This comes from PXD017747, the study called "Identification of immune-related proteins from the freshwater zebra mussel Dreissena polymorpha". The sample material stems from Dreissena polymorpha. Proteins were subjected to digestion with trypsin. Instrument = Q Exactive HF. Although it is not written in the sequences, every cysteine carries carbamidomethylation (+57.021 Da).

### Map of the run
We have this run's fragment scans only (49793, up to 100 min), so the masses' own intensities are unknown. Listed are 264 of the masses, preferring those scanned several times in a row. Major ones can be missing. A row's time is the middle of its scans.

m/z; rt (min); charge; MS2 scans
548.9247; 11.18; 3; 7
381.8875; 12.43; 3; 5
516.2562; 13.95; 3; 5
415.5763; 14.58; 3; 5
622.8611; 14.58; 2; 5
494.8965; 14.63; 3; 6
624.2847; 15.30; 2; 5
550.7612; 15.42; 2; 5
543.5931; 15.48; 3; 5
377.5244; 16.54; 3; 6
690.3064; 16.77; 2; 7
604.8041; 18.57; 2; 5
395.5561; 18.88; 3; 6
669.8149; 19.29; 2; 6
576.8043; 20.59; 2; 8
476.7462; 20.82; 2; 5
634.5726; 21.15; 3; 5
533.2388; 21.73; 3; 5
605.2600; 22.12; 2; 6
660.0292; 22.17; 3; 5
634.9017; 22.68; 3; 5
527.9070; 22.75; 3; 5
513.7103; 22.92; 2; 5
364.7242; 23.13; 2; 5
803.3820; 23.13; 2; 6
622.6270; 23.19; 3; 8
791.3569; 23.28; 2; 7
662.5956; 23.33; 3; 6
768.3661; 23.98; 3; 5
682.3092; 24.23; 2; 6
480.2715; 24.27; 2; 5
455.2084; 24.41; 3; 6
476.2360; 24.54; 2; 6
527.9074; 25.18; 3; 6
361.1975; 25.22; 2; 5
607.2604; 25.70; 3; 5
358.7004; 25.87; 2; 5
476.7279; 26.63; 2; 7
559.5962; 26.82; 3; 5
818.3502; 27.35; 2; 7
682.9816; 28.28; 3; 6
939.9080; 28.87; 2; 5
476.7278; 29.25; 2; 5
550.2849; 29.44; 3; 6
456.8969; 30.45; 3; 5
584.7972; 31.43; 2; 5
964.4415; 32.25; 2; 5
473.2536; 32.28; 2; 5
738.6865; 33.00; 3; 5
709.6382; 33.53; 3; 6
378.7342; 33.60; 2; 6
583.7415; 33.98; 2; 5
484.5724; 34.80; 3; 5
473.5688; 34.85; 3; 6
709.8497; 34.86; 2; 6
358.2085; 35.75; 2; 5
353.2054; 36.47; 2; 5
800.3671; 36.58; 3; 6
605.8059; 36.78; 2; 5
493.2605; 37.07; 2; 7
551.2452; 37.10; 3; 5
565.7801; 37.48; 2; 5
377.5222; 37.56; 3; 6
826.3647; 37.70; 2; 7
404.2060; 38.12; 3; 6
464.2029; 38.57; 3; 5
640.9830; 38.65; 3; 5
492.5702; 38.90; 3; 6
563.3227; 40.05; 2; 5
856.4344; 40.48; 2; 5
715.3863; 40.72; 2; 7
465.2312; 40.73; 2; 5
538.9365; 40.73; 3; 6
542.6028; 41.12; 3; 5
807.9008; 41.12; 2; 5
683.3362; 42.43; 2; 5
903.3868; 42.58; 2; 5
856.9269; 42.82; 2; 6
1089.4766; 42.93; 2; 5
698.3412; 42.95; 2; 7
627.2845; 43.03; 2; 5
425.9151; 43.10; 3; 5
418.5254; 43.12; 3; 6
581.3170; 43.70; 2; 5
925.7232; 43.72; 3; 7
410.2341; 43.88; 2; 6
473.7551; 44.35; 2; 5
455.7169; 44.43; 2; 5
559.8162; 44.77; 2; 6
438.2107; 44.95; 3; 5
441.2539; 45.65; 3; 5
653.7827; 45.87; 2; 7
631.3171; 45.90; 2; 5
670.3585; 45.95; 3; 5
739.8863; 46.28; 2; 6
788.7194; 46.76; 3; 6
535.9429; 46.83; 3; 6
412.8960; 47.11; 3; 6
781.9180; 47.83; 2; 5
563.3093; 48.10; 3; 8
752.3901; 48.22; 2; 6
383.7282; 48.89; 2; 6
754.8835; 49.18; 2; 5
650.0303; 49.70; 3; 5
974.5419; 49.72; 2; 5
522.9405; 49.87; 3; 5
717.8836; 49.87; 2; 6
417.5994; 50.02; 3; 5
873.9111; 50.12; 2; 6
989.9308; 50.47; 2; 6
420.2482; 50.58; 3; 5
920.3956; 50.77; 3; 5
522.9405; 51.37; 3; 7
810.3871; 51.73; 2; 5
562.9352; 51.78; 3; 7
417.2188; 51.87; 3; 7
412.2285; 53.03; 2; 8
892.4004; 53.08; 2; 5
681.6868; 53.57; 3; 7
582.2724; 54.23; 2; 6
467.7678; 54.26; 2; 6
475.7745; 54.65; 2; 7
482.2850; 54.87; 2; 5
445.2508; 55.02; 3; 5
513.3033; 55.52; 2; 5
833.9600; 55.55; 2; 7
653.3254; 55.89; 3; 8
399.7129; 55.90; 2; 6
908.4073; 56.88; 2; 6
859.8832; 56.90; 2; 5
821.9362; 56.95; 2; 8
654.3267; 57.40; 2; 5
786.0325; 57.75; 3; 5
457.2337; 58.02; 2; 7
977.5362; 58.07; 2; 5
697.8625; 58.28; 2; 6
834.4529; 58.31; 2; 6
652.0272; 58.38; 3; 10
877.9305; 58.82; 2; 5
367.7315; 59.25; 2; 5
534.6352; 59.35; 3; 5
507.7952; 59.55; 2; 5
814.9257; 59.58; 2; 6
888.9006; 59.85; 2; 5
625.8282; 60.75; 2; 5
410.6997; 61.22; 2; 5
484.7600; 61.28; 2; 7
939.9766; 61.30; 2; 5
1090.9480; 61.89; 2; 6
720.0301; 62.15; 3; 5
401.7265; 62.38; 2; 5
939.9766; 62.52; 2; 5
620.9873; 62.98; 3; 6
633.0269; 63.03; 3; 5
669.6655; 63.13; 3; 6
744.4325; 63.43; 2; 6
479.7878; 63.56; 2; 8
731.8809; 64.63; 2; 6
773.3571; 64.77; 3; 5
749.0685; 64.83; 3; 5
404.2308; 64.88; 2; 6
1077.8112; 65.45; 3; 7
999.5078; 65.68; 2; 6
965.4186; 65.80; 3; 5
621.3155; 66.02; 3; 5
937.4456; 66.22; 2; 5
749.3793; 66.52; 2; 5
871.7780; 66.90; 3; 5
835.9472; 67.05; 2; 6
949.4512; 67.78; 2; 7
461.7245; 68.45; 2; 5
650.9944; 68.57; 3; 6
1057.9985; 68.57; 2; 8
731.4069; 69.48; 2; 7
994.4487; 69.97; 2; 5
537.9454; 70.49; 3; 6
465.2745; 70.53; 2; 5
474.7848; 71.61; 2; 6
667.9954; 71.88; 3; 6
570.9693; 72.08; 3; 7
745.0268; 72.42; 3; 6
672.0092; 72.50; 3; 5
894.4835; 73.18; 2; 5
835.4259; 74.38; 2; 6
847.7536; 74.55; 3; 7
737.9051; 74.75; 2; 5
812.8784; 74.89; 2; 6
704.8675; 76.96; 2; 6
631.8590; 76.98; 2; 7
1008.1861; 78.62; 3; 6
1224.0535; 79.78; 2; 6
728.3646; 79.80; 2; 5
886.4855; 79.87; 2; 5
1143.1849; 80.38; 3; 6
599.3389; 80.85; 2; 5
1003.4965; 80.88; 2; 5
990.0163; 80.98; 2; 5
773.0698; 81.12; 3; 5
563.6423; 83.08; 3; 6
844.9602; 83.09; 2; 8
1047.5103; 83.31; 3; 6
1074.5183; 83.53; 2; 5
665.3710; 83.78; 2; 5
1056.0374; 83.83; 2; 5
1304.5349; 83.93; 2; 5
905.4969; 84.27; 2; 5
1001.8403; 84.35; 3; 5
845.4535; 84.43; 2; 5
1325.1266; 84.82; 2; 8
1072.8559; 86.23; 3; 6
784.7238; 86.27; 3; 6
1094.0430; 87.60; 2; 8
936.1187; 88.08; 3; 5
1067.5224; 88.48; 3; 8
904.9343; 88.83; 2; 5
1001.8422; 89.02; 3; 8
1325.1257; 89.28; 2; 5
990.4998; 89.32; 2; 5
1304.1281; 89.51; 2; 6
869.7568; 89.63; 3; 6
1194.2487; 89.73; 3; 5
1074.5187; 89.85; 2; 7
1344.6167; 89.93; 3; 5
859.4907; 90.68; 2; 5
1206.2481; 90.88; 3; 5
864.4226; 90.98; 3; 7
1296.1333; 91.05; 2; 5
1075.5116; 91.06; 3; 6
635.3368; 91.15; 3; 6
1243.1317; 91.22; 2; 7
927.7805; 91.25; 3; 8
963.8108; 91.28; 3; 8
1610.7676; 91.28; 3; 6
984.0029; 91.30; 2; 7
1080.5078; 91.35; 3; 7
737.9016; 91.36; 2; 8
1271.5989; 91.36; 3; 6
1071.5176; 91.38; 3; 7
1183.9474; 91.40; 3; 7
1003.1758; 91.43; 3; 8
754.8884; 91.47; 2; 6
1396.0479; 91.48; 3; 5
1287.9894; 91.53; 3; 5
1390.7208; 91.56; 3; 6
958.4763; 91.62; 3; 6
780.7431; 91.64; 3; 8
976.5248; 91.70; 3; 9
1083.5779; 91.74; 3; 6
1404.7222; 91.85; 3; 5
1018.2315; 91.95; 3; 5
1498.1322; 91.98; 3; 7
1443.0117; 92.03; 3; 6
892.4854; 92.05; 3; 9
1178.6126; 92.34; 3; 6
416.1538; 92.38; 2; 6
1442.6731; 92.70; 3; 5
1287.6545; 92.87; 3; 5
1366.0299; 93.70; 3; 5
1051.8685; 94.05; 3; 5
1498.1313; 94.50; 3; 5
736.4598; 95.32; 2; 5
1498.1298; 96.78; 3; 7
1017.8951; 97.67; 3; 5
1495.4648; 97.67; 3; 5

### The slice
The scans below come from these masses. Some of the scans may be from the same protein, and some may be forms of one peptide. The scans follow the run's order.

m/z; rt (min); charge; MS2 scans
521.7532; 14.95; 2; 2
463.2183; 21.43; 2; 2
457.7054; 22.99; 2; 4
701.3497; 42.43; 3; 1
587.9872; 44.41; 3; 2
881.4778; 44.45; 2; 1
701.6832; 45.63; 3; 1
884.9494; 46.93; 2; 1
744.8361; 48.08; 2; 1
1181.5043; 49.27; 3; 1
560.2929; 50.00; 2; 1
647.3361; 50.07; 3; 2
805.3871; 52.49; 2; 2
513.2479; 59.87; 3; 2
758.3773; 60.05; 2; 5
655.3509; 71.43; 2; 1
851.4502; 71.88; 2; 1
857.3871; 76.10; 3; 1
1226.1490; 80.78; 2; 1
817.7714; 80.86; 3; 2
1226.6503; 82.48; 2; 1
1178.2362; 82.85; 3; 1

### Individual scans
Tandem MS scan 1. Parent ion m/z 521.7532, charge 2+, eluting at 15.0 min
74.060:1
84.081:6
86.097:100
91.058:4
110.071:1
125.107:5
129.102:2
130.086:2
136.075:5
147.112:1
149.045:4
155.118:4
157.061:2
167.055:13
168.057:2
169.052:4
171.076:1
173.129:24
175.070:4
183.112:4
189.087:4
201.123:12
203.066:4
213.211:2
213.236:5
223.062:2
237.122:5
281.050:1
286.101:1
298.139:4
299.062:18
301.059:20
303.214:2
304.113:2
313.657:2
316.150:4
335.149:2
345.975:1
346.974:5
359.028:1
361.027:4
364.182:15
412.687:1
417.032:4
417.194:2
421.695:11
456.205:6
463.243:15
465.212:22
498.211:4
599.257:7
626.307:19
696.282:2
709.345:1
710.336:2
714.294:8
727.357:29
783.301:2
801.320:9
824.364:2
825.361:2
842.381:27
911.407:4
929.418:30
Fragment ions: 86.097 [imm L/I], 929.418 [y7], 727.357 [y5], 842.381 [y6], 173.129 [a2], 465.212 [y7++], 626.307 [y4], 463.243 [y3], 364.182 [y5++], 201.123 [b2], 421.695 [y6++], 456.205 [y7-H2O++], 84.081 [imm K-NH3], 136.075 [imm Y], 203.066 [int SD], 911.407 [y7-H2O], 316.150 [b3], 183.112 [b2-H2O], 298.139 [b3-H2O], 175.070 [int SD-CO], 303.214 [y2], 313.657 [y4++], 129.102 [y1-H2O], 825.361 [y6-NH3], 304.113 [int SDT], 130.086 [y1-NH3], 824.364 [y6-H2O], 710.336 [y5-NH3], 417.194 [b4], 147.112 [y1], 286.101 [int SDT-H2O], 412.687 [y6-H2O++], 709.345 [y5-H2O], 74.060 [imm T]
Best match: LSDTYCRK
Probability: 99%
Also possible: nothing close
Protein: Reelin (DPMN_004902, A0A9D4RW06)

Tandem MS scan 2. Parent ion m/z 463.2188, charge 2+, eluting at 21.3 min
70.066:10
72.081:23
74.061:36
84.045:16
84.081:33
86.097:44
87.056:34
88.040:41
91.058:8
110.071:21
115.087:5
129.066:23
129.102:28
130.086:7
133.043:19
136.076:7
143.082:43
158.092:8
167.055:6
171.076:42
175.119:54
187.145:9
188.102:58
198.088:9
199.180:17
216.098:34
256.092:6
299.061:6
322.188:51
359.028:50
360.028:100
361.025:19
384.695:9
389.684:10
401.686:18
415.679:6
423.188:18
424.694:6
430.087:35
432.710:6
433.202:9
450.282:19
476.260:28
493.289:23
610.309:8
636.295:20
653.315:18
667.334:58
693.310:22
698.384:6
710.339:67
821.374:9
Fragment ions: 710.339 [y5], 188.102 [a2], 175.119 [y1], 322.188 [y2], 74.061 [imm T], 87.056 [a1], 216.098 [b2], 476.260 [y3-NH3], 493.289 [y3], 693.310 [y5-NH3], 636.295 [y4-NH3], 133.043 [imm C(cam)], 653.315 [y4], 198.088 [b2-H2O], 158.092 [y1-NH3], 256.092 [b3-NH3]
Best match: NTGCK(carb)FR
Probability: 90%
Also possible: nothing close
Protein: Reelin (DPMN_004902, A0A9D4RW06)

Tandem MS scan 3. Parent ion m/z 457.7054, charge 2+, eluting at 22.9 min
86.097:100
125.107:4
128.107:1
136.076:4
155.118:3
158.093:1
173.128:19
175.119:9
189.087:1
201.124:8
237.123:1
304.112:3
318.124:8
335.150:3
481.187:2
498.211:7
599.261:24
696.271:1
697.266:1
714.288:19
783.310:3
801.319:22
Compared with scan 1, this peptide measures about 128.10 Da lighter. Recurring here: that scan's b2. Moved by the same mass: that scan's y2 to 175.119 (y1 here), y3 to 335.150 (y2 here), y4 to 498.211 (y3 here), y5 to 599.261 (y4 here), y6 to 714.288 (y5 here).
Fragment ions: 86.097 [imm L/I], 599.261 [y4], 801.319 [y6], 714.288 [y5], 173.128 [a2], 175.119 [y1], 318.124 [y2-NH3], 201.124 [b2], 498.211 [y3], 136.076 [imm Y], 335.150 [y2], 783.310 [y6-H2O], 304.112 [int SDT], 481.187 [y3-NH3], 158.093 [y1-NH3], 697.266 [y5-NH3], 696.271 [y5-H2O]
Best match: LSDTYCR
Probability: 99%
Also possible: nothing close
Protein: Reelin (DPMN_004902, A0A9D4RW06)

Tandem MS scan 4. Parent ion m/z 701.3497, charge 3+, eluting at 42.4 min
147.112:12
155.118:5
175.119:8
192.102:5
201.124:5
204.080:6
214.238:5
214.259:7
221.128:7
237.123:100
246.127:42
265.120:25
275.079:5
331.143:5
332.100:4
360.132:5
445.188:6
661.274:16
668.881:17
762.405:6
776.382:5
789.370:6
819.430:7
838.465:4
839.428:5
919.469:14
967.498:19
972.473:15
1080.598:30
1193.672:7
Fragment ions: 237.123 [a2], 1080.598 [y9], 265.120 [b2], 967.498 [y8], 919.469 [y16++], 147.112 [y1], 1193.672 [y10], 819.430 [y14++], 762.405 [y13++], 445.188 [int NCGL], 331.143 [int CGL], 275.079 [int NC], 838.465 [y7], 332.100 [int NCG]
Best match: TYAENCGLIIENGRNHLK
Probability: 90%
Also possible: nothing close
Protein: Uncharacterized protein (DPMN_037781, A0A9D4ME16)

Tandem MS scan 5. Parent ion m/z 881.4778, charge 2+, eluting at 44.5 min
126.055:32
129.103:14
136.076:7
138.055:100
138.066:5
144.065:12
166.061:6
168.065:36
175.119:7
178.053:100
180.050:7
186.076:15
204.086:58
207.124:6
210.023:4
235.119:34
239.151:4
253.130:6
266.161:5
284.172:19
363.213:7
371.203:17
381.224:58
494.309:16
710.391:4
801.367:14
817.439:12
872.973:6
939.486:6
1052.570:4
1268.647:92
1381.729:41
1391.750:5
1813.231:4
Fragment ions: 1268.647 [b12], 381.224 [y3], 1381.729 [b13], 284.172 [y2], 371.203 [b3], 494.309 [y4], 129.103 [y1-H2O], 363.213 [y3-H2O], 939.486 [b9], 1391.750 [y13], 266.161 [y2-H2O], 1052.570 [b10], 239.151 [b2-NH3]
Best match: VRDPETGAIITDIPHK
Probability: 90%
Also possible: nothing close
Protein: Uncharacterized protein (DPMN_037781, A0A9D4ME16)

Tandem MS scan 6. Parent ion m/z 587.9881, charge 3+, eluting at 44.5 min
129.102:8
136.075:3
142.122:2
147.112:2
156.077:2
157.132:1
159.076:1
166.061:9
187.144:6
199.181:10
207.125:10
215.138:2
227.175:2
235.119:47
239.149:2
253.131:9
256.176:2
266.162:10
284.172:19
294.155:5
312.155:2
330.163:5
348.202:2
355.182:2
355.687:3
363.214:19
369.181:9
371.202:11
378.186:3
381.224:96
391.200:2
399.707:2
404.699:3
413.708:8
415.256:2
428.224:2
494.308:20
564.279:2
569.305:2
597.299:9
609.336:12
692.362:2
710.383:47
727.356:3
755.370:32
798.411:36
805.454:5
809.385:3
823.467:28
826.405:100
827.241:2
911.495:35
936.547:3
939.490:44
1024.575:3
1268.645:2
Same neutral mass as scan 5, at another charge and at about the same time. Recurring here: scan 5's b3, b9, b12, y2, y3 and y4.
Fragment ions: 826.405 [b8], 381.224 [y3], 235.119 [int PH], 710.383 [y6], 939.490 [b9], 798.411 [a8], 911.495 [a9], 755.370 [b7], 823.467 [y7], 494.308 [y4], 284.172 [y2], 363.214 [y3-H2O], 609.336 [y5], 371.202 [b3], 199.181 [int II-CO], 207.125 [int PH-CO], 266.162 [y2-H2O], 369.181 [b7-H2O++], 597.299 [b5], 413.708 [b8++], 129.102 [y1-H2O], 187.144 [int IT-CO], 330.163 [int ITD], 805.454 [y7-H2O], 378.186 [b7++], 404.699 [b8-H2O++], 809.385 [b8-NH3], 936.547 [y8], 215.138 [int IT], 569.305 [a5], 147.112 [y1], 1268.645 [b12], 256.176 [b2], 239.149 [b2-NH3], 227.175 [int II], 312.155 [int ITD-H2O], 348.202 [int IPH], 159.076 [int TG]
Best match: VRDPETGAIITDIPHK
Probability: 99%
Also possible: nothing close
Protein: Uncharacterized protein (DPMN_037781, A0A9D4ME16)

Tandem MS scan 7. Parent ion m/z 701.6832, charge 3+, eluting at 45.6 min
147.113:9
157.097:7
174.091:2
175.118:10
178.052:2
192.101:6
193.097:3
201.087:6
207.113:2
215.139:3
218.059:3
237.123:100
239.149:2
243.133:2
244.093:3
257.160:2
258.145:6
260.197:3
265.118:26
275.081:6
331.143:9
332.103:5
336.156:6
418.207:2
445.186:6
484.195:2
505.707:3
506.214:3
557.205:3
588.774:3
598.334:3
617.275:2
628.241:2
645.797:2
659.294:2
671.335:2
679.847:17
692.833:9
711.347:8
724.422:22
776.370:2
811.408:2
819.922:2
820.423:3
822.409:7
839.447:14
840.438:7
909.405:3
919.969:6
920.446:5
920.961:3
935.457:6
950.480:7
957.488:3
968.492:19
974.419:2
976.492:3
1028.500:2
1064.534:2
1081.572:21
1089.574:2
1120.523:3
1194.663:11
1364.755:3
Against scan 4, the neutral mass is about 1.00 Da heavier. The peaks in common include scan 4's b2 and y1. Shifted by that mass, divided by the ion's charge: that scan's y7 to 839.447, y8 to 968.492, y10 to 1194.663, y14++ to 819.922, y16++ to 919.969.
Fragment ions: 237.123 [a2], 265.118 [b2], 724.422 [y6], 1081.572 [y9], 968.492 [y8], 839.447 [y7], 1194.663 [y10], 147.113 [y1], 331.143 [int CGL], 950.480 [y8-H2O], 336.156 [b3], 445.186 [int NCGL], 275.081 [int NC], 919.969 [y16++], 201.087 [int AE], 332.103 [int NCG], 1364.755 [y12], 215.139 [int IE-CO], 260.197 [y2], 218.059 [int CG], 820.423 [y14++ iso1], 244.093 [int EN], 243.133 [int IE], 811.408 [y14-NH3++], 819.922 [y14++]
Best match: TYAENCGLIIEN(deam)GRNHLK
Probability: 98%
Also possible: nothing close
Protein: Uncharacterized protein (DPMN_037781, A0A9D4ME16)

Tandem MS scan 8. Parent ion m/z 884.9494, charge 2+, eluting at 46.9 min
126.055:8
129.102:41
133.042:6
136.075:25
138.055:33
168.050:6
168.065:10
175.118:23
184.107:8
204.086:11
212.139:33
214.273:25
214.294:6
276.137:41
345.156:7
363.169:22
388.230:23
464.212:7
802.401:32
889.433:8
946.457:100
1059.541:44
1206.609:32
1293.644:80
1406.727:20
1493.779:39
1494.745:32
Fragment ions: 946.457 [y9], 1293.644 [y12], 1059.541 [y10], 276.137 [b2], 212.139 [b2-CH4SO], 1206.609 [y11], 802.401 [y7], 388.230 [y3], 175.118 [y1], 363.169 [b3], 1406.727 [y13], 889.433 [y8], 345.156 [b3-H2O]
Best match: M(ox)KSISFIGSPTTDNVR
Probability: 99%
Also possible: nothing close
Protein: Reelin (DPMN_004902, A0A9D4RW06)

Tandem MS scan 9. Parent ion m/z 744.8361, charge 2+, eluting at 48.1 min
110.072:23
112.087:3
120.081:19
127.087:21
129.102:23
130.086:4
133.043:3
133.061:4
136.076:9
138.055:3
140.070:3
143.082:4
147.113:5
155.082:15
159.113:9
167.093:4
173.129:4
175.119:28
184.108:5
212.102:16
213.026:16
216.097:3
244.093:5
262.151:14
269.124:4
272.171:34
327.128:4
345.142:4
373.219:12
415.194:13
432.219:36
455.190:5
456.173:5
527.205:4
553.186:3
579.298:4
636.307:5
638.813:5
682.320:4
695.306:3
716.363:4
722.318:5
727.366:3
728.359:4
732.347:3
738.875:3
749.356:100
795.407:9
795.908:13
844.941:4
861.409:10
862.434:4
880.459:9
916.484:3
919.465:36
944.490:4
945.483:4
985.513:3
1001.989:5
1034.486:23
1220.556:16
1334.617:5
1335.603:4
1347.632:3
Fragment ions: 749.356 [y7], 919.465 [y9], 432.219 [y4], 175.119 [y1], 1034.486 [y10], 127.087 [a2], 120.081 [imm F], 1220.556 [y12], 212.102 [int PN], 155.082 [b2], 262.151 [y2], 415.194 [y4-NH3], 455.190 [b5], 1334.617 [y13], 184.108 [int PN-CO], 722.318 [b8-H2O], 636.307 [y6], 269.124 [b3], 862.434 [y8], 579.298 [y5], 112.087 [imm R-NH3], 553.186 [b6-NH3]
Best match: GPNGEDGLP(ox)GFP(ox)GSR
Probability: 75%
Also possible: nothing close
Protein: Collagen IV NC1 domain-containing protein (DPMN_136098, A0A9D4G366), if the peptide is right

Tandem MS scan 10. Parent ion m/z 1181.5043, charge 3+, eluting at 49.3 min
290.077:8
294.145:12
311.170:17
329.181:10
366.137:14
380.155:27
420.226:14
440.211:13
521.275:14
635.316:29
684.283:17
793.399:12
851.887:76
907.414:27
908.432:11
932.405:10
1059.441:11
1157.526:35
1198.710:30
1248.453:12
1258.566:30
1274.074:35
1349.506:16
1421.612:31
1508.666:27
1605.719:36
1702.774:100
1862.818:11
Fragment ions: 1702.774 [y15], 851.887 [y15++], 1605.719 [y14], 1157.526 [y10], 1258.566 [y11], 635.316 [y5], 1508.666 [y13], 684.283 [b6-NH3], 311.170 [b3-H2O], 420.226 [y3], 521.275 [y4], 440.211 [b4-H2O], 1862.818 [y16], 1059.441 [b9-NH3], 329.181 [b3]
Best match: QTVENENNFCEGEKCPPSYTSYNSANTCLK at M+1
Probability: 85%
Also possible: nothing close
Protein: C-type lectin domain-containing protein (DPMN_135408, A0A9D4G1U8)

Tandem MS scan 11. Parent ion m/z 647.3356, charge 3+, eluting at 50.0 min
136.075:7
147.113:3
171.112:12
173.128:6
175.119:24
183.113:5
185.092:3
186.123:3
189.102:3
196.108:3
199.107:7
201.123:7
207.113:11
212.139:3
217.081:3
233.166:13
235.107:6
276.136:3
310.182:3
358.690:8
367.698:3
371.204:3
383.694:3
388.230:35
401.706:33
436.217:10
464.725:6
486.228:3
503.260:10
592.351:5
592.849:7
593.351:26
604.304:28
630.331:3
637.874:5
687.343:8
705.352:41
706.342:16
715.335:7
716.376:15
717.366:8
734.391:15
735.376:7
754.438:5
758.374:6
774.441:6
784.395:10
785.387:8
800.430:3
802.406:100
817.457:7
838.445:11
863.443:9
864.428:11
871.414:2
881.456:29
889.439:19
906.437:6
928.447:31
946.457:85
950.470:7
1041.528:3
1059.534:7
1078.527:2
Relative to scan 8, the neutral mass is about 171.10 Da heavier. Recurring here: scan 8's y1, y3, y7, y8, y9 and y10.
Fragment ions: 802.406 [y7], 946.457 [y9], 705.352 [y6], 388.230 [y3], 401.706 [y7++], 928.447 [y9-H2O], 881.456 [b7], 604.304 [y5], 175.119 [y1], 889.439 [y8], 716.376 [b6-H2O], 734.391 [b6], 171.112 [int IG], 864.428 [b7-NH3], 207.113 [int SF-CO], 436.217 [y8-H2O++], 503.260 [y4], 784.395 [y7-H2O], 863.443 [b7-H2O], 785.387 [y7-NH3], 717.366 [b6-NH3], 358.690 [b6-H2O++], 687.343 [y6-H2O], 199.107 [int PT], 201.123 [int SI], 1059.534 [y10], 817.457 [b7-CH4SO], 235.107 [int SF], 464.725 [y9-H2O++], 173.128 [int SI-CO], 183.113 [int SI-H2O], 185.092 [int SP], 630.331 [b5-NH3], 217.081 [int TD], 367.698 [b6++], 1041.528 [y10-H2O], 486.228 [y4-NH3], 371.204 [y3-NH3], 276.136 [b2], 212.139 [b2-CH4SO]
Best match: KM(ox)K(carb)SISFIGSPTTDNVR
Probability: 85%
Also possible: nothing close
Protein: Reelin (DPMN_004902, A0A9D4RW06)

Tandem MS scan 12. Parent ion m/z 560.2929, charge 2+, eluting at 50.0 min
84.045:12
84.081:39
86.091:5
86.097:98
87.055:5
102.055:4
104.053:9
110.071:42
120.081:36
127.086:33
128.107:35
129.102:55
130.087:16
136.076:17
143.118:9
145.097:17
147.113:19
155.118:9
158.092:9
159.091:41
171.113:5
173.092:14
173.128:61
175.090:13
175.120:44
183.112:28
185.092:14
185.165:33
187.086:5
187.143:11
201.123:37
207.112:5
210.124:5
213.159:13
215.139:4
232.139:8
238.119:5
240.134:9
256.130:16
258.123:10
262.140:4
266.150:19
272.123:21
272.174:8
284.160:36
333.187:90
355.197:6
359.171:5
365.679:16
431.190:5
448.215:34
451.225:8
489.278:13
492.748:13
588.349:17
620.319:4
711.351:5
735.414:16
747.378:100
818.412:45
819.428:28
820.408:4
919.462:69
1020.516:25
Fragment ions: 747.378 [y6], 86.097 [imm L/I], 333.187 [y3], 919.462 [y8], 173.128 [a2], 818.412 [y7], 175.120 [y1], 159.091 [imm W], 201.123 [b2], 284.160 [b3-H2O], 448.215 [y4], 183.112 [b2-H2O], 1020.516 [y9], 145.097 [int TA-CO], 365.679 [y6-NH3++], 173.092 [int TA], 258.123 [int AW], 158.092 [y1-NH3], 451.225 [y8-H2O++], 355.197 [b4-H2O], 431.190 [y4-NH3], 359.171 [int TAW]
Best match: VTTAWIDGTR
Probability: 99%
Also possible: nothing close
Protein: C-type lectin domain-containing protein (DPMN_135408, A0A9D4G1U8)

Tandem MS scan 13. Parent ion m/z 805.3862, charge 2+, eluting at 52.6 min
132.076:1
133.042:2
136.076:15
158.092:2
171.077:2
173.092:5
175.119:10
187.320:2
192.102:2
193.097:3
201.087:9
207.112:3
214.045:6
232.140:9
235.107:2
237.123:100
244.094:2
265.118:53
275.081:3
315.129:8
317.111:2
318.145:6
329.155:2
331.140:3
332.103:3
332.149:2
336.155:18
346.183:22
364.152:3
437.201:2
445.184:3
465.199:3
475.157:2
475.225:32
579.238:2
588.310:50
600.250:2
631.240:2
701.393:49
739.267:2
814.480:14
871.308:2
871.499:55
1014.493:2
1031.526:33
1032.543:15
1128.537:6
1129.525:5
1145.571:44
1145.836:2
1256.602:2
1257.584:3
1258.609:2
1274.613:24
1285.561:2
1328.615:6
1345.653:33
Against scan 4, this peptide measures about 492.27 Da lighter. Recurring here: that scan's b2. Moved by the same mass: that scan's y8 to 475.225 (y4 here), y10 to 701.393 (y6 here).
Fragment ions: 237.123 [a2], 871.499 [y8], 265.118 [b2], 588.310 [y5], 701.393 [y6], 1145.571 [y10], 1345.653 [y12], 1031.526 [y9], 475.225 [y4], 1274.613 [y11], 346.183 [y3], 336.155 [b3], 136.076 [imm Y], 814.480 [y7], 175.119 [y1], 201.087 [int AE], 232.140 [y2], 315.129 [int AEN], 1328.615 [y12-NH3], 318.145 [b3-H2O], 1128.537 [y10-NH3], 173.092 [int AE-CO], 1257.584 [y11-NH3], 465.199 [b4], 332.103 [int NCG], 445.184 [int NCGL], 364.152 [int YAE], 275.081 [int NC], 207.112 [int YA-CO], 235.107 [int YA], 475.157 [int AENC], 329.155 [y3-NH3], 244.094 [int EN], 579.238 [b5], 1256.602 [y11-H2O], 158.092 [y1-NH3], 739.267 [b6], 437.201 [a4], 133.042 [imm C(cam)]
Best match: TYAENCGLIIENGR
Probability: 99%
Also possible: nothing close
Protein: Uncharacterized protein (DPMN_037781, A0A9D4ME16)

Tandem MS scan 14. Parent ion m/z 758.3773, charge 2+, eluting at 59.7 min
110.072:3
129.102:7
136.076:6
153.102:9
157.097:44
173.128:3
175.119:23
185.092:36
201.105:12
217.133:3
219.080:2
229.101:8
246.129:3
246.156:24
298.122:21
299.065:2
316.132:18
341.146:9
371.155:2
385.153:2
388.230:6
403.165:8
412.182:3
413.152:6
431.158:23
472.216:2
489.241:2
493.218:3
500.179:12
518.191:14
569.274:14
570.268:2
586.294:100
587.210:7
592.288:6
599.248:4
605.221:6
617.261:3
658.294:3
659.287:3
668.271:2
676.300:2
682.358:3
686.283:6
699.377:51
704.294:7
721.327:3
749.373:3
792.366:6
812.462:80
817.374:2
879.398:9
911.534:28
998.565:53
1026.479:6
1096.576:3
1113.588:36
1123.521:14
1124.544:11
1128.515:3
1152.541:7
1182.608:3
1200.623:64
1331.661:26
Fragment ions: 586.294 [y5], 812.462 [y7], 1200.623 [y11], 998.565 [y9], 699.377 [y6], 157.097 [a2], 1113.588 [y10], 185.092 [b2], 911.534 [y8], 1331.661 [y12], 246.156 [y2], 431.158 [int PMSD], 175.119 [y1], 298.122 [b3-H2O], 316.132 [b3], 518.191 [b5], 500.179 [b5-H2O], 201.105 [int PM-CO], 341.146 [int PNE], 403.165 [b4], 229.101 [int PM], 587.210 [b6-H2O], 704.294 [b7], 686.283 [b7-H2O], 605.221 [b6], 1182.608 [y11-H2O], 412.182 [int PNEA], 682.358 [y6-NH3], 749.373 [p-H2O++], 617.261 [int PMSDSV], 385.153 [b4-H2O], 219.080 [int MS], 472.216 [y4-NH3], 817.374 [b8], 676.300 [a7], 489.241 [y4]
Best match: SPMSDSVLLPNEAR
Probability: 99%
Also possible: nothing close
Protein: Reelin (DPMN_004902, A0A9D4RW06)

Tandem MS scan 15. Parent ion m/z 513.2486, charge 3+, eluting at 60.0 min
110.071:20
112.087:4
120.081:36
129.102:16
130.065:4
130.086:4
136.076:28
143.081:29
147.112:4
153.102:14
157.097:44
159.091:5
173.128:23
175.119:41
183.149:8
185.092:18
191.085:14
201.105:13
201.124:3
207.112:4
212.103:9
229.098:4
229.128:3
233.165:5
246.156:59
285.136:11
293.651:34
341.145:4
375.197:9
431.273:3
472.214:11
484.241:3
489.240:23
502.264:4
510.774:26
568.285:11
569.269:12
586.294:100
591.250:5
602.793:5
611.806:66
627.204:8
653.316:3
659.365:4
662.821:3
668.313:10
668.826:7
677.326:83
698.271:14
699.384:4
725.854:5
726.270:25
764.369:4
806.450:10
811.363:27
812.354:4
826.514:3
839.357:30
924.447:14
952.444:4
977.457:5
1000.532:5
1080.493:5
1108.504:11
Relative to scan 14, the neutral mass is about 21.98 Da heavier. Shared peaks include scan 14's b2, y1, y2, y4, y5 and y6. Shifted by that mass: that scan's b6 to 627.204, b7 to 726.270, b8 to 839.357.
Fragment ions: 586.294 [y5], 677.326 [y12++], 611.806 [y11++], 246.156 [y2], 157.097 [a2], 175.119 [y1], 293.651 [y5++], 839.357 [b8], 811.363 [a8], 726.270 [b7], 489.240 [y4], 185.092 [b2], 924.447 [a9], 201.105 [int PM-CO], 569.269 [y5-NH3], 472.214 [y4-NH3], 568.285 [y10++], 285.136 [y5-NH3++], 668.313 [y12-H2O++], 375.197 [y3], 212.103 [int PN], 627.204 [b6], 602.793 [y11-H2O++], 725.854 [y13++], 112.087 [imm R-NH3], 699.384 [y6], 341.145 [int PNE], 952.444 [b9], 229.098 [int PM], 229.128 [y2-NH3]
Best match: SPMSDSVLLPNEAR and a sodium ion in place of a proton (+21.982 Da), position not fixed by the fragments
Probability: 90%
Also possible: nothing close
Protein: Reelin (DPMN_004902, A0A9D4RW06)

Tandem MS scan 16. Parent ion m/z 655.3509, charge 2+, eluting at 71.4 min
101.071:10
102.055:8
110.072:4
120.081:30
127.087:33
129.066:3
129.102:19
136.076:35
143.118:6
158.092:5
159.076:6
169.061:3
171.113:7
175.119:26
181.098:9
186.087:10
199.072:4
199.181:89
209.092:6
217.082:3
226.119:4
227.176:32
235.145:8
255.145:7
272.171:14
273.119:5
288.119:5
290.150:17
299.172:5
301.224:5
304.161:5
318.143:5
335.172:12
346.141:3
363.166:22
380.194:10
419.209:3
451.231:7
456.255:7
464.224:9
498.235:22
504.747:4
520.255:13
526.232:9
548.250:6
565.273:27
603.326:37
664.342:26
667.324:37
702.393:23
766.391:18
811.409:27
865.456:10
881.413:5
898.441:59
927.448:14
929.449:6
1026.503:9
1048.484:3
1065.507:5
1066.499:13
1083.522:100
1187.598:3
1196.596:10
Fragment ions: 1083.522 [y9], 199.181 [a2], 898.441 [y7], 227.176 [b2], 120.081 [imm F], 811.409 [y6], 565.273 [y4], 175.119 [y1], 664.342 [y5], 363.166 [int QSF], 1066.499 [y9-NH3], 101.071 [imm Q], 1196.596 [y10], 186.087 [int GQ], 1026.503 [y8], 102.055 [imm E], 451.231 [y3], 171.113 [int LG], 548.250 [y4-NH3], 143.118 [int LG-CO], 273.119 [int GQS], 158.092 [y1-NH3], 304.161 [y2], 1065.507 [y9-H2O], 299.172 [int LGQ], 881.413 [y7-NH3], 504.747 [y8-H2O++]
Best match: LLGQSFVNFER
Probability: 99%
Also possible: nothing close
Protein: C-type lectin domain-containing protein (DPMN_135408, A0A9D4G1U8)

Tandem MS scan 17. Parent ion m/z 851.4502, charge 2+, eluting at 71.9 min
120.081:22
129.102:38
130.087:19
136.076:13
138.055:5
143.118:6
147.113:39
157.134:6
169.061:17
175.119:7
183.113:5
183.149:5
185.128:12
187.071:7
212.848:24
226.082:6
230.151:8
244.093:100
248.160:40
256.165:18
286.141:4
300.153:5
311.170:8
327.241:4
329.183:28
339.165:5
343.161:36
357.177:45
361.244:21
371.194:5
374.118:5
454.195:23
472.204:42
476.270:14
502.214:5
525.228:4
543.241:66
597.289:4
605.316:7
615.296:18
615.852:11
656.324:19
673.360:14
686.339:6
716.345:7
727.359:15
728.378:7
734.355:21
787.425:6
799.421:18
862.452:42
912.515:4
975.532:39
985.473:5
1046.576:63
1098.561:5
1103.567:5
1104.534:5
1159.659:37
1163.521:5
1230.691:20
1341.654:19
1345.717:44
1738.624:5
Fragment ions: 244.093 [b3], 543.241 [b6], 1046.576 [y9], 357.177 [b4], 1345.717 [y12], 472.204 [b5], 862.452 [y7], 248.160 [y2], 147.113 [y1], 975.532 [y8], 129.102 [y1-H2O], 1159.659 [y10], 343.161 [int GGID], 329.183 [a4], 454.195 [b5-H2O], 361.244 [y3], 734.355 [y6], 1230.691 [y11], 1341.654 [b13], 130.087 [y1-NH3], 656.324 [b7], 256.165 [int ALA], 169.061 [b2-H2O], 727.359 [b8], 673.360 [y12++], 476.270 [y4], 185.128 [int AL], 615.852 [y11++], 230.151 [y2-H2O], 716.345 [y6-H2O], 605.316 [y5], 187.071 [b2], 157.134 [int AL-CO], 226.082 [b3-H2O], 502.214 [int KEED], 339.165 [b4-H2O], 300.153 [int IDA], 371.194 [int DALA], 374.118 [int EED], 525.228 [b6-H2O], 286.141 [int GID]
Best match: (ac)-SGGIDALALKEEDITK
Probability: 99%
Also possible: nothing close
Protein: Small ribosomal subunit protein uS2 (DPMN_026449, A0A9D4REK5)

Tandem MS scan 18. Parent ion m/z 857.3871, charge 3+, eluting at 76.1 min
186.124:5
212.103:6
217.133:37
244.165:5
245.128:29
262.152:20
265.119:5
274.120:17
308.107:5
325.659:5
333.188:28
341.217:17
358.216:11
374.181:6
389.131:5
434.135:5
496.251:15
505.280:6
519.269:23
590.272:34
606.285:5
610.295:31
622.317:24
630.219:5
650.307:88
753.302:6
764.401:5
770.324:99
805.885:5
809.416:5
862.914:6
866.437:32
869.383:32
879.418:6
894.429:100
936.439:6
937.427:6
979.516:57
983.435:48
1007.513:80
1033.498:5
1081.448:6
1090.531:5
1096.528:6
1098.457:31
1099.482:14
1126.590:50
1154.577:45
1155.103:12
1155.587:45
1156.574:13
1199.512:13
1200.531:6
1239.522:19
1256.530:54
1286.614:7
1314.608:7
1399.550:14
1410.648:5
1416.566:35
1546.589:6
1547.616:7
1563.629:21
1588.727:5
Fragment ions: 894.429 [b7], 770.324 [y6], 650.307 [b5], 1007.513 [b8], 979.516 [a8], 1256.530 [y11], 1126.590 [a9], 983.435 [y8], 1155.587 [b9 iso1], 1154.577 [b9], 1416.566 [y12], 866.437 [a7], 869.383 [y7], 1098.457 [y9], 610.295 [y5], 245.128 [y2-NH3], 333.188 [y3], 519.269 [b4], 1563.629 [y13], 262.152 [y2], 496.251 [y4], 1399.550 [y12-NH3], 1199.512 [y10], 1286.614 [a10], 1314.608 [b10], 1546.589 [y13-NH3], 374.181 [b6++], 505.280 [int PFLF], 753.302 [y6-NH3], 1081.448 [y9-NH3], 308.107 [int FC], 434.135 [int CGTD], 325.659 [b5++]
Best match: RFNTMPFLFCGTDNVCNYASR
Probability: 99%
Also possible: nothing close
Protein: Collagen IV NC1 domain-containing protein (DPMN_136098, A0A9D4G366)

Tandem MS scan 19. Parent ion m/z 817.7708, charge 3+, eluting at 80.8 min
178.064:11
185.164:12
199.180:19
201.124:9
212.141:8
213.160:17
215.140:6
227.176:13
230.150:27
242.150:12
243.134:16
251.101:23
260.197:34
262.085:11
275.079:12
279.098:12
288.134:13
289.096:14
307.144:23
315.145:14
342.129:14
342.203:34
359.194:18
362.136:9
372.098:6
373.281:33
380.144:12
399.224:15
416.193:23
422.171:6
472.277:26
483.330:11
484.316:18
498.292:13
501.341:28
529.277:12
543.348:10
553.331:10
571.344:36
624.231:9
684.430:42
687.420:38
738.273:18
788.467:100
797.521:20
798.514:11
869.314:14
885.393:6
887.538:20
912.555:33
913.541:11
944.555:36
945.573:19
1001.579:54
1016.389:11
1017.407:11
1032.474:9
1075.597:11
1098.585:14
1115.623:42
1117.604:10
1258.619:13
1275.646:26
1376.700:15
Fragment ions: 788.467 [y6], 1001.579 [y9], 1115.623 [y10], 684.430 [b6], 687.420 [y5], 944.555 [y8], 571.344 [b5], 260.197 [y2], 342.203 [int ELV], 373.281 [y3], 501.341 [y4], 230.150 [b2], 472.277 [b4], 1275.646 [y11], 416.193 [int TWQ], 251.101 [int DY-CO], 797.521 [b7], 887.538 [y7], 199.180 [int LL-CO], 359.194 [b3], 484.316 [y4-NH3], 213.160 [int LV], 243.134 [int EL], 1376.700 [y12], 315.145 [int WQ], 1098.585 [y10-NH3], 1258.619 [y11-NH3], 288.134 [int TW], 227.176 [int LL], 529.277 [int TWQL], 185.164 [int LV-CO], 275.079 [int CN], 242.150 [int QL], 279.098 [int DY], 380.144 [int DYT], 262.085 [int TC], 1075.597 [b9], 483.330 [y4-H2O], 543.348 [a5], 553.331 [b5-H2O], 201.124 [int VT], 362.136 [int DYT-H2O], 212.141 [b2-H2O], 215.140 [int EL-CO]
Best match: TKELVLLDYTCNGGVTWQLLK
Probability: 99%
Also possible: nothing close
Protein: Reelin (DPMN_004902, A0A9D4RW06)

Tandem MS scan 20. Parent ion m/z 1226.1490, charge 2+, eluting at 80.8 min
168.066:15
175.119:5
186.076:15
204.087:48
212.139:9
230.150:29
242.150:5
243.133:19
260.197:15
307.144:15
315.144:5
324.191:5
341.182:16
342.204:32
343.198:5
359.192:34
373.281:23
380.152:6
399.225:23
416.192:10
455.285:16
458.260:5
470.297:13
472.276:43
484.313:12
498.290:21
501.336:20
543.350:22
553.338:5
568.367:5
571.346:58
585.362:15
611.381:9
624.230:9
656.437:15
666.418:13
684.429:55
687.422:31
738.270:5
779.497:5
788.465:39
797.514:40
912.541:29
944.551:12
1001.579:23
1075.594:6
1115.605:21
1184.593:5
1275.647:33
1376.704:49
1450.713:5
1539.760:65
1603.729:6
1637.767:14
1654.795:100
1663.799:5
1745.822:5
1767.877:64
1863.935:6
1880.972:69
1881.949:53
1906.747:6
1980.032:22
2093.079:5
Same neutral mass as scan 19, in a different charge state and at about the same time. Shared peaks include that scan's y4, y5, y6, y8, y9, y10, y11 and y12.
Fragment ions: 1654.795 [y14], 1880.972 [y16], 1539.760 [y13], 1767.877 [y15], 571.346 [b5], 684.429 [b6], 1376.704 [y12], 472.276 [b4], 797.514 [b7], 788.465 [y6], 359.192 [b3], 1275.647 [y11], 342.204 [int ELV], 687.422 [y5], 230.150 [b2], 912.541 [b8], 1001.579 [y9], 373.281 [y3], 543.350 [a5], 1980.032 [y17], 1115.605 [y10], 501.336 [y4], 243.133 [int EL], 341.182 [b3-H2O], 455.285 [int ELVL], 260.197 [y2], 656.437 [a6], 1637.767 [y14-NH3], 666.418 [b6-H2O], 470.297 [int KELV], 944.551 [y8], 484.313 [y4-NH3], 416.192 [int TWQ], 212.139 [b2-H2O], 1863.935 [y16-NH3], 1075.594 [b9], 242.150 [int QL], 553.338 [b5-H2O], 324.191 [int ELV-H2O], 1450.713 [b12], 779.497 [b7-H2O], 315.144 [int WQ]
Best match: TKELVLLDYTCNGGVTWQLLK
Probability: 99%
Also possible: nothing close
Protein: Reelin (DPMN_004902, A0A9D4RW06)

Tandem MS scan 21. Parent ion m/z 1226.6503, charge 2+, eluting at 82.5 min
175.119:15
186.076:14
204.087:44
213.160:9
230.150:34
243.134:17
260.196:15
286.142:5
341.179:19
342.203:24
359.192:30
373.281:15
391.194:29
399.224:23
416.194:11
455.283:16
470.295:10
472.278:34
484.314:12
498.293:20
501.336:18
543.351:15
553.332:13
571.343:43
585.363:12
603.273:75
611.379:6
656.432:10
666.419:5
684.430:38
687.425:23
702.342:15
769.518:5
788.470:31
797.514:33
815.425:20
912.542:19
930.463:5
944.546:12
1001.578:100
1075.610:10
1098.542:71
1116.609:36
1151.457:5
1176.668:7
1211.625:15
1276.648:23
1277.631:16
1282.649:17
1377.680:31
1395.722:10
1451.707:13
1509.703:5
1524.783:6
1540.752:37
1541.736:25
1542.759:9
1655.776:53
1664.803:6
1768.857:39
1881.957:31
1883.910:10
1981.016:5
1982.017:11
Relative to scan 19, the neutral mass is about 1.00 Da heavier. The peaks in common include scan 19's b9, y2, y3, y4, y5, y6, y8 and y9. Shifted by that mass: scan 19's y10 to 1116.609, y11 to 1276.648, y12 to 1377.680.
Fragment ions: 1001.578 [y9], 1655.776 [y14], 571.343 [b5], 1768.857 [y15], 684.430 [b6], 1540.752 [y13], 1116.609 [y10], 230.150 [b2], 472.278 [b4], 797.514 [b7], 1881.957 [y16], 1377.680 [y12], 788.470 [y6], 359.192 [b3], 342.203 [int ELV], 1276.648 [y11], 687.425 [y5], 912.542 [b8], 341.179 [b3-H2O], 501.336 [y4], 243.134 [int EL], 543.351 [a5], 373.281 [y3], 260.196 [y2], 553.332 [b5-H2O], 1451.707 [b12], 944.546 [y8], 484.314 [y4-NH3], 1982.017 [y17 iso1], 416.194 [int TWQ], 470.295 [int KELV], 656.432 [a6], 1075.610 [b9], 213.160 [int LV], 1176.668 [b10], 1664.803 [b15], 666.419 [b6-H2O], 1981.016 [y17], 769.518 [a7]
Best match: TKELVLLDYTCN(deam)GGVTWQLLK
Probability: 99%
Also possible: nothing close
Protein: Reelin (DPMN_004902, A0A9D4RW06)

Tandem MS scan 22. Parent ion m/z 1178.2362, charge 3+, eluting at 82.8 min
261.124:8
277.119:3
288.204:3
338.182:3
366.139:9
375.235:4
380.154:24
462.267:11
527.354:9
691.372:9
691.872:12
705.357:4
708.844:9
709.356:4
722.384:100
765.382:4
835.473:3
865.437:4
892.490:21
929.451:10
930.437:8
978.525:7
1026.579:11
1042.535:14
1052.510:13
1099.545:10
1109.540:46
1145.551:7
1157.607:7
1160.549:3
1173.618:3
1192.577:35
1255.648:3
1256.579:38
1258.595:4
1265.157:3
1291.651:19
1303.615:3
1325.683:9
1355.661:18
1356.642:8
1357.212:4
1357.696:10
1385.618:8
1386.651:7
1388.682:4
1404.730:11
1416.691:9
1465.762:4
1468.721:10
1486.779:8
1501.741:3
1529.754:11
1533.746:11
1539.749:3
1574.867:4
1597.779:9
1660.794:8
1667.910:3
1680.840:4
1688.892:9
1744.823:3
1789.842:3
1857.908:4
Fragment ions: 722.384 [y6], 1109.540 [y10], 1256.579 [y11], 1192.577 [y11-CH4SO], 892.490 [y8], 1291.651 [y12-CH4SO], 1355.661 [y12], 1042.535 [b9], 1052.510 [y9], 1529.754 [b14], 1404.730 [y13-CH4SO], 462.267 [y4], 1099.545 [b10], 1468.721 [y13], 929.451 [b8], 708.844 [b13++], 1416.691 [b13], 1597.779 [y14], 261.124 [int PY], 1660.794 [b15], 978.525 [b9-CH4SO], 375.235 [y3], 1680.840 [y15-CH4SO], 1465.762 [b14-CH4SO], 705.357 [y6-NH3], 765.382 [b14++], 1388.682 [a13], 865.437 [b8-CH4SO], 835.473 [y7], 288.204 [y2], 1160.549 [y20-NH3++], 1744.823 [y15], 277.119 [int FE]
Best match: LLTTESM(ox)HIGPGYIMQFELVM(ox)GCGLPYSSLR
Probability: 99%
Also possible: nothing close
Protein: Reelin (DPMN_004902, A0A9D4RW06)

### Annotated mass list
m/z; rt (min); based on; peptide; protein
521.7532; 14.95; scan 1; LSDTYCRK; Reelin (A0A9D4RW06)
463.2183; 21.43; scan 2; NTGCK(carb)FR; Reelin (A0A9D4RW06)
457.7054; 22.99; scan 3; LSDTYCR; Reelin (A0A9D4RW06)
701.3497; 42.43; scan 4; TYAENCGLIIENGRNHLK; Uncharacterized protein (A0A9D4ME16)
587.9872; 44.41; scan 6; VRDPETGAIITDIPHK; Uncharacterized protein (A0A9D4ME16)
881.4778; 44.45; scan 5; VRDPETGAIITDIPHK; Uncharacterized protein (A0A9D4ME16)
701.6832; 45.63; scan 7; TYAENCGLIIEN(deam)GRNHLK; Uncharacterized protein (A0A9D4ME16)
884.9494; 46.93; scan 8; M(ox)KSISFIGSPTTDNVR; Reelin (A0A9D4RW06)
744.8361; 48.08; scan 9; GPNGEDGLP(ox)GFP(ox)GSR (uncertain); Collagen IV NC1 domain-containing protein (A0A9D4G366), if the peptide is right
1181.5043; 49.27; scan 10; QTVENENNFCEGEKCPPSYTSYNSANTCLK at M+1; C-type lectin domain-containing protein (A0A9D4G1U8)
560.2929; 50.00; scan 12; VTTAWIDGTR; C-type lectin domain-containing protein (A0A9D4G1U8)
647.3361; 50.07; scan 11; KM(ox)K(carb)SISFIGSPTTDNVR; Reelin (A0A9D4RW06)
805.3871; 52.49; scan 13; TYAENCGLIIENGR; Uncharacterized protein (A0A9D4ME16)
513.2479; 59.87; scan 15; SPMSDSVLLPNEAR, carrying a sodium ion in place of a proton (+21.982 Da) at an undetermined site; Reelin (A0A9D4RW06)
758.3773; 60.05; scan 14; SPMSDSVLLPNEAR; Reelin (A0A9D4RW06)
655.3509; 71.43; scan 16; LLGQSFVNFER; C-type lectin domain-containing protein (A0A9D4G1U8)
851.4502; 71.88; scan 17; (ac)-SGGIDALALKEEDITK; Small ribosomal subunit protein uS2 (A0A9D4REK5)
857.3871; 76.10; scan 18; RFNTMPFLFCGTDNVCNYASR; Collagen IV NC1 domain-containing protein (A0A9D4G366)
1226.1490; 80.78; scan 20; TKELVLLDYTCNGGVTWQLLK; Reelin (A0A9D4RW06)
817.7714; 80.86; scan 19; TKELVLLDYTCNGGVTWQLLK; Reelin (A0A9D4RW06)
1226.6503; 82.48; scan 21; TKELVLLDYTCN(deam)GGVTWQLLK; Reelin (A0A9D4RW06)
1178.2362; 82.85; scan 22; LLTTESM(ox)HIGPGYIMQFELVM(ox)GCGLPYSSLR; Reelin (A0A9D4RW06)

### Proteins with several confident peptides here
- Scans 1, 2, 3, 8, 11, 14, 15, 19, 20, 21 and 22: 8 peptides of Reelin (DPMN_004902, A0A9D4RW06). These scans cover residues 905-925, 934-954 and 1004-1058 of its 1178 residues.
- Scans 4, 5, 6, 7 and 13: 3 peptides of Uncharacterized protein (DPMN_037781, A0A9D4ME16). These scans cover residues 63-96 of its 133 residues.
- Scans 10, 12 and 16: 3 peptides of C-type lectin domain-containing protein (DPMN_135408, A0A9D4G1U8). These scans cover residues 60-70, 122-151 and 194-203 of its 267 residues.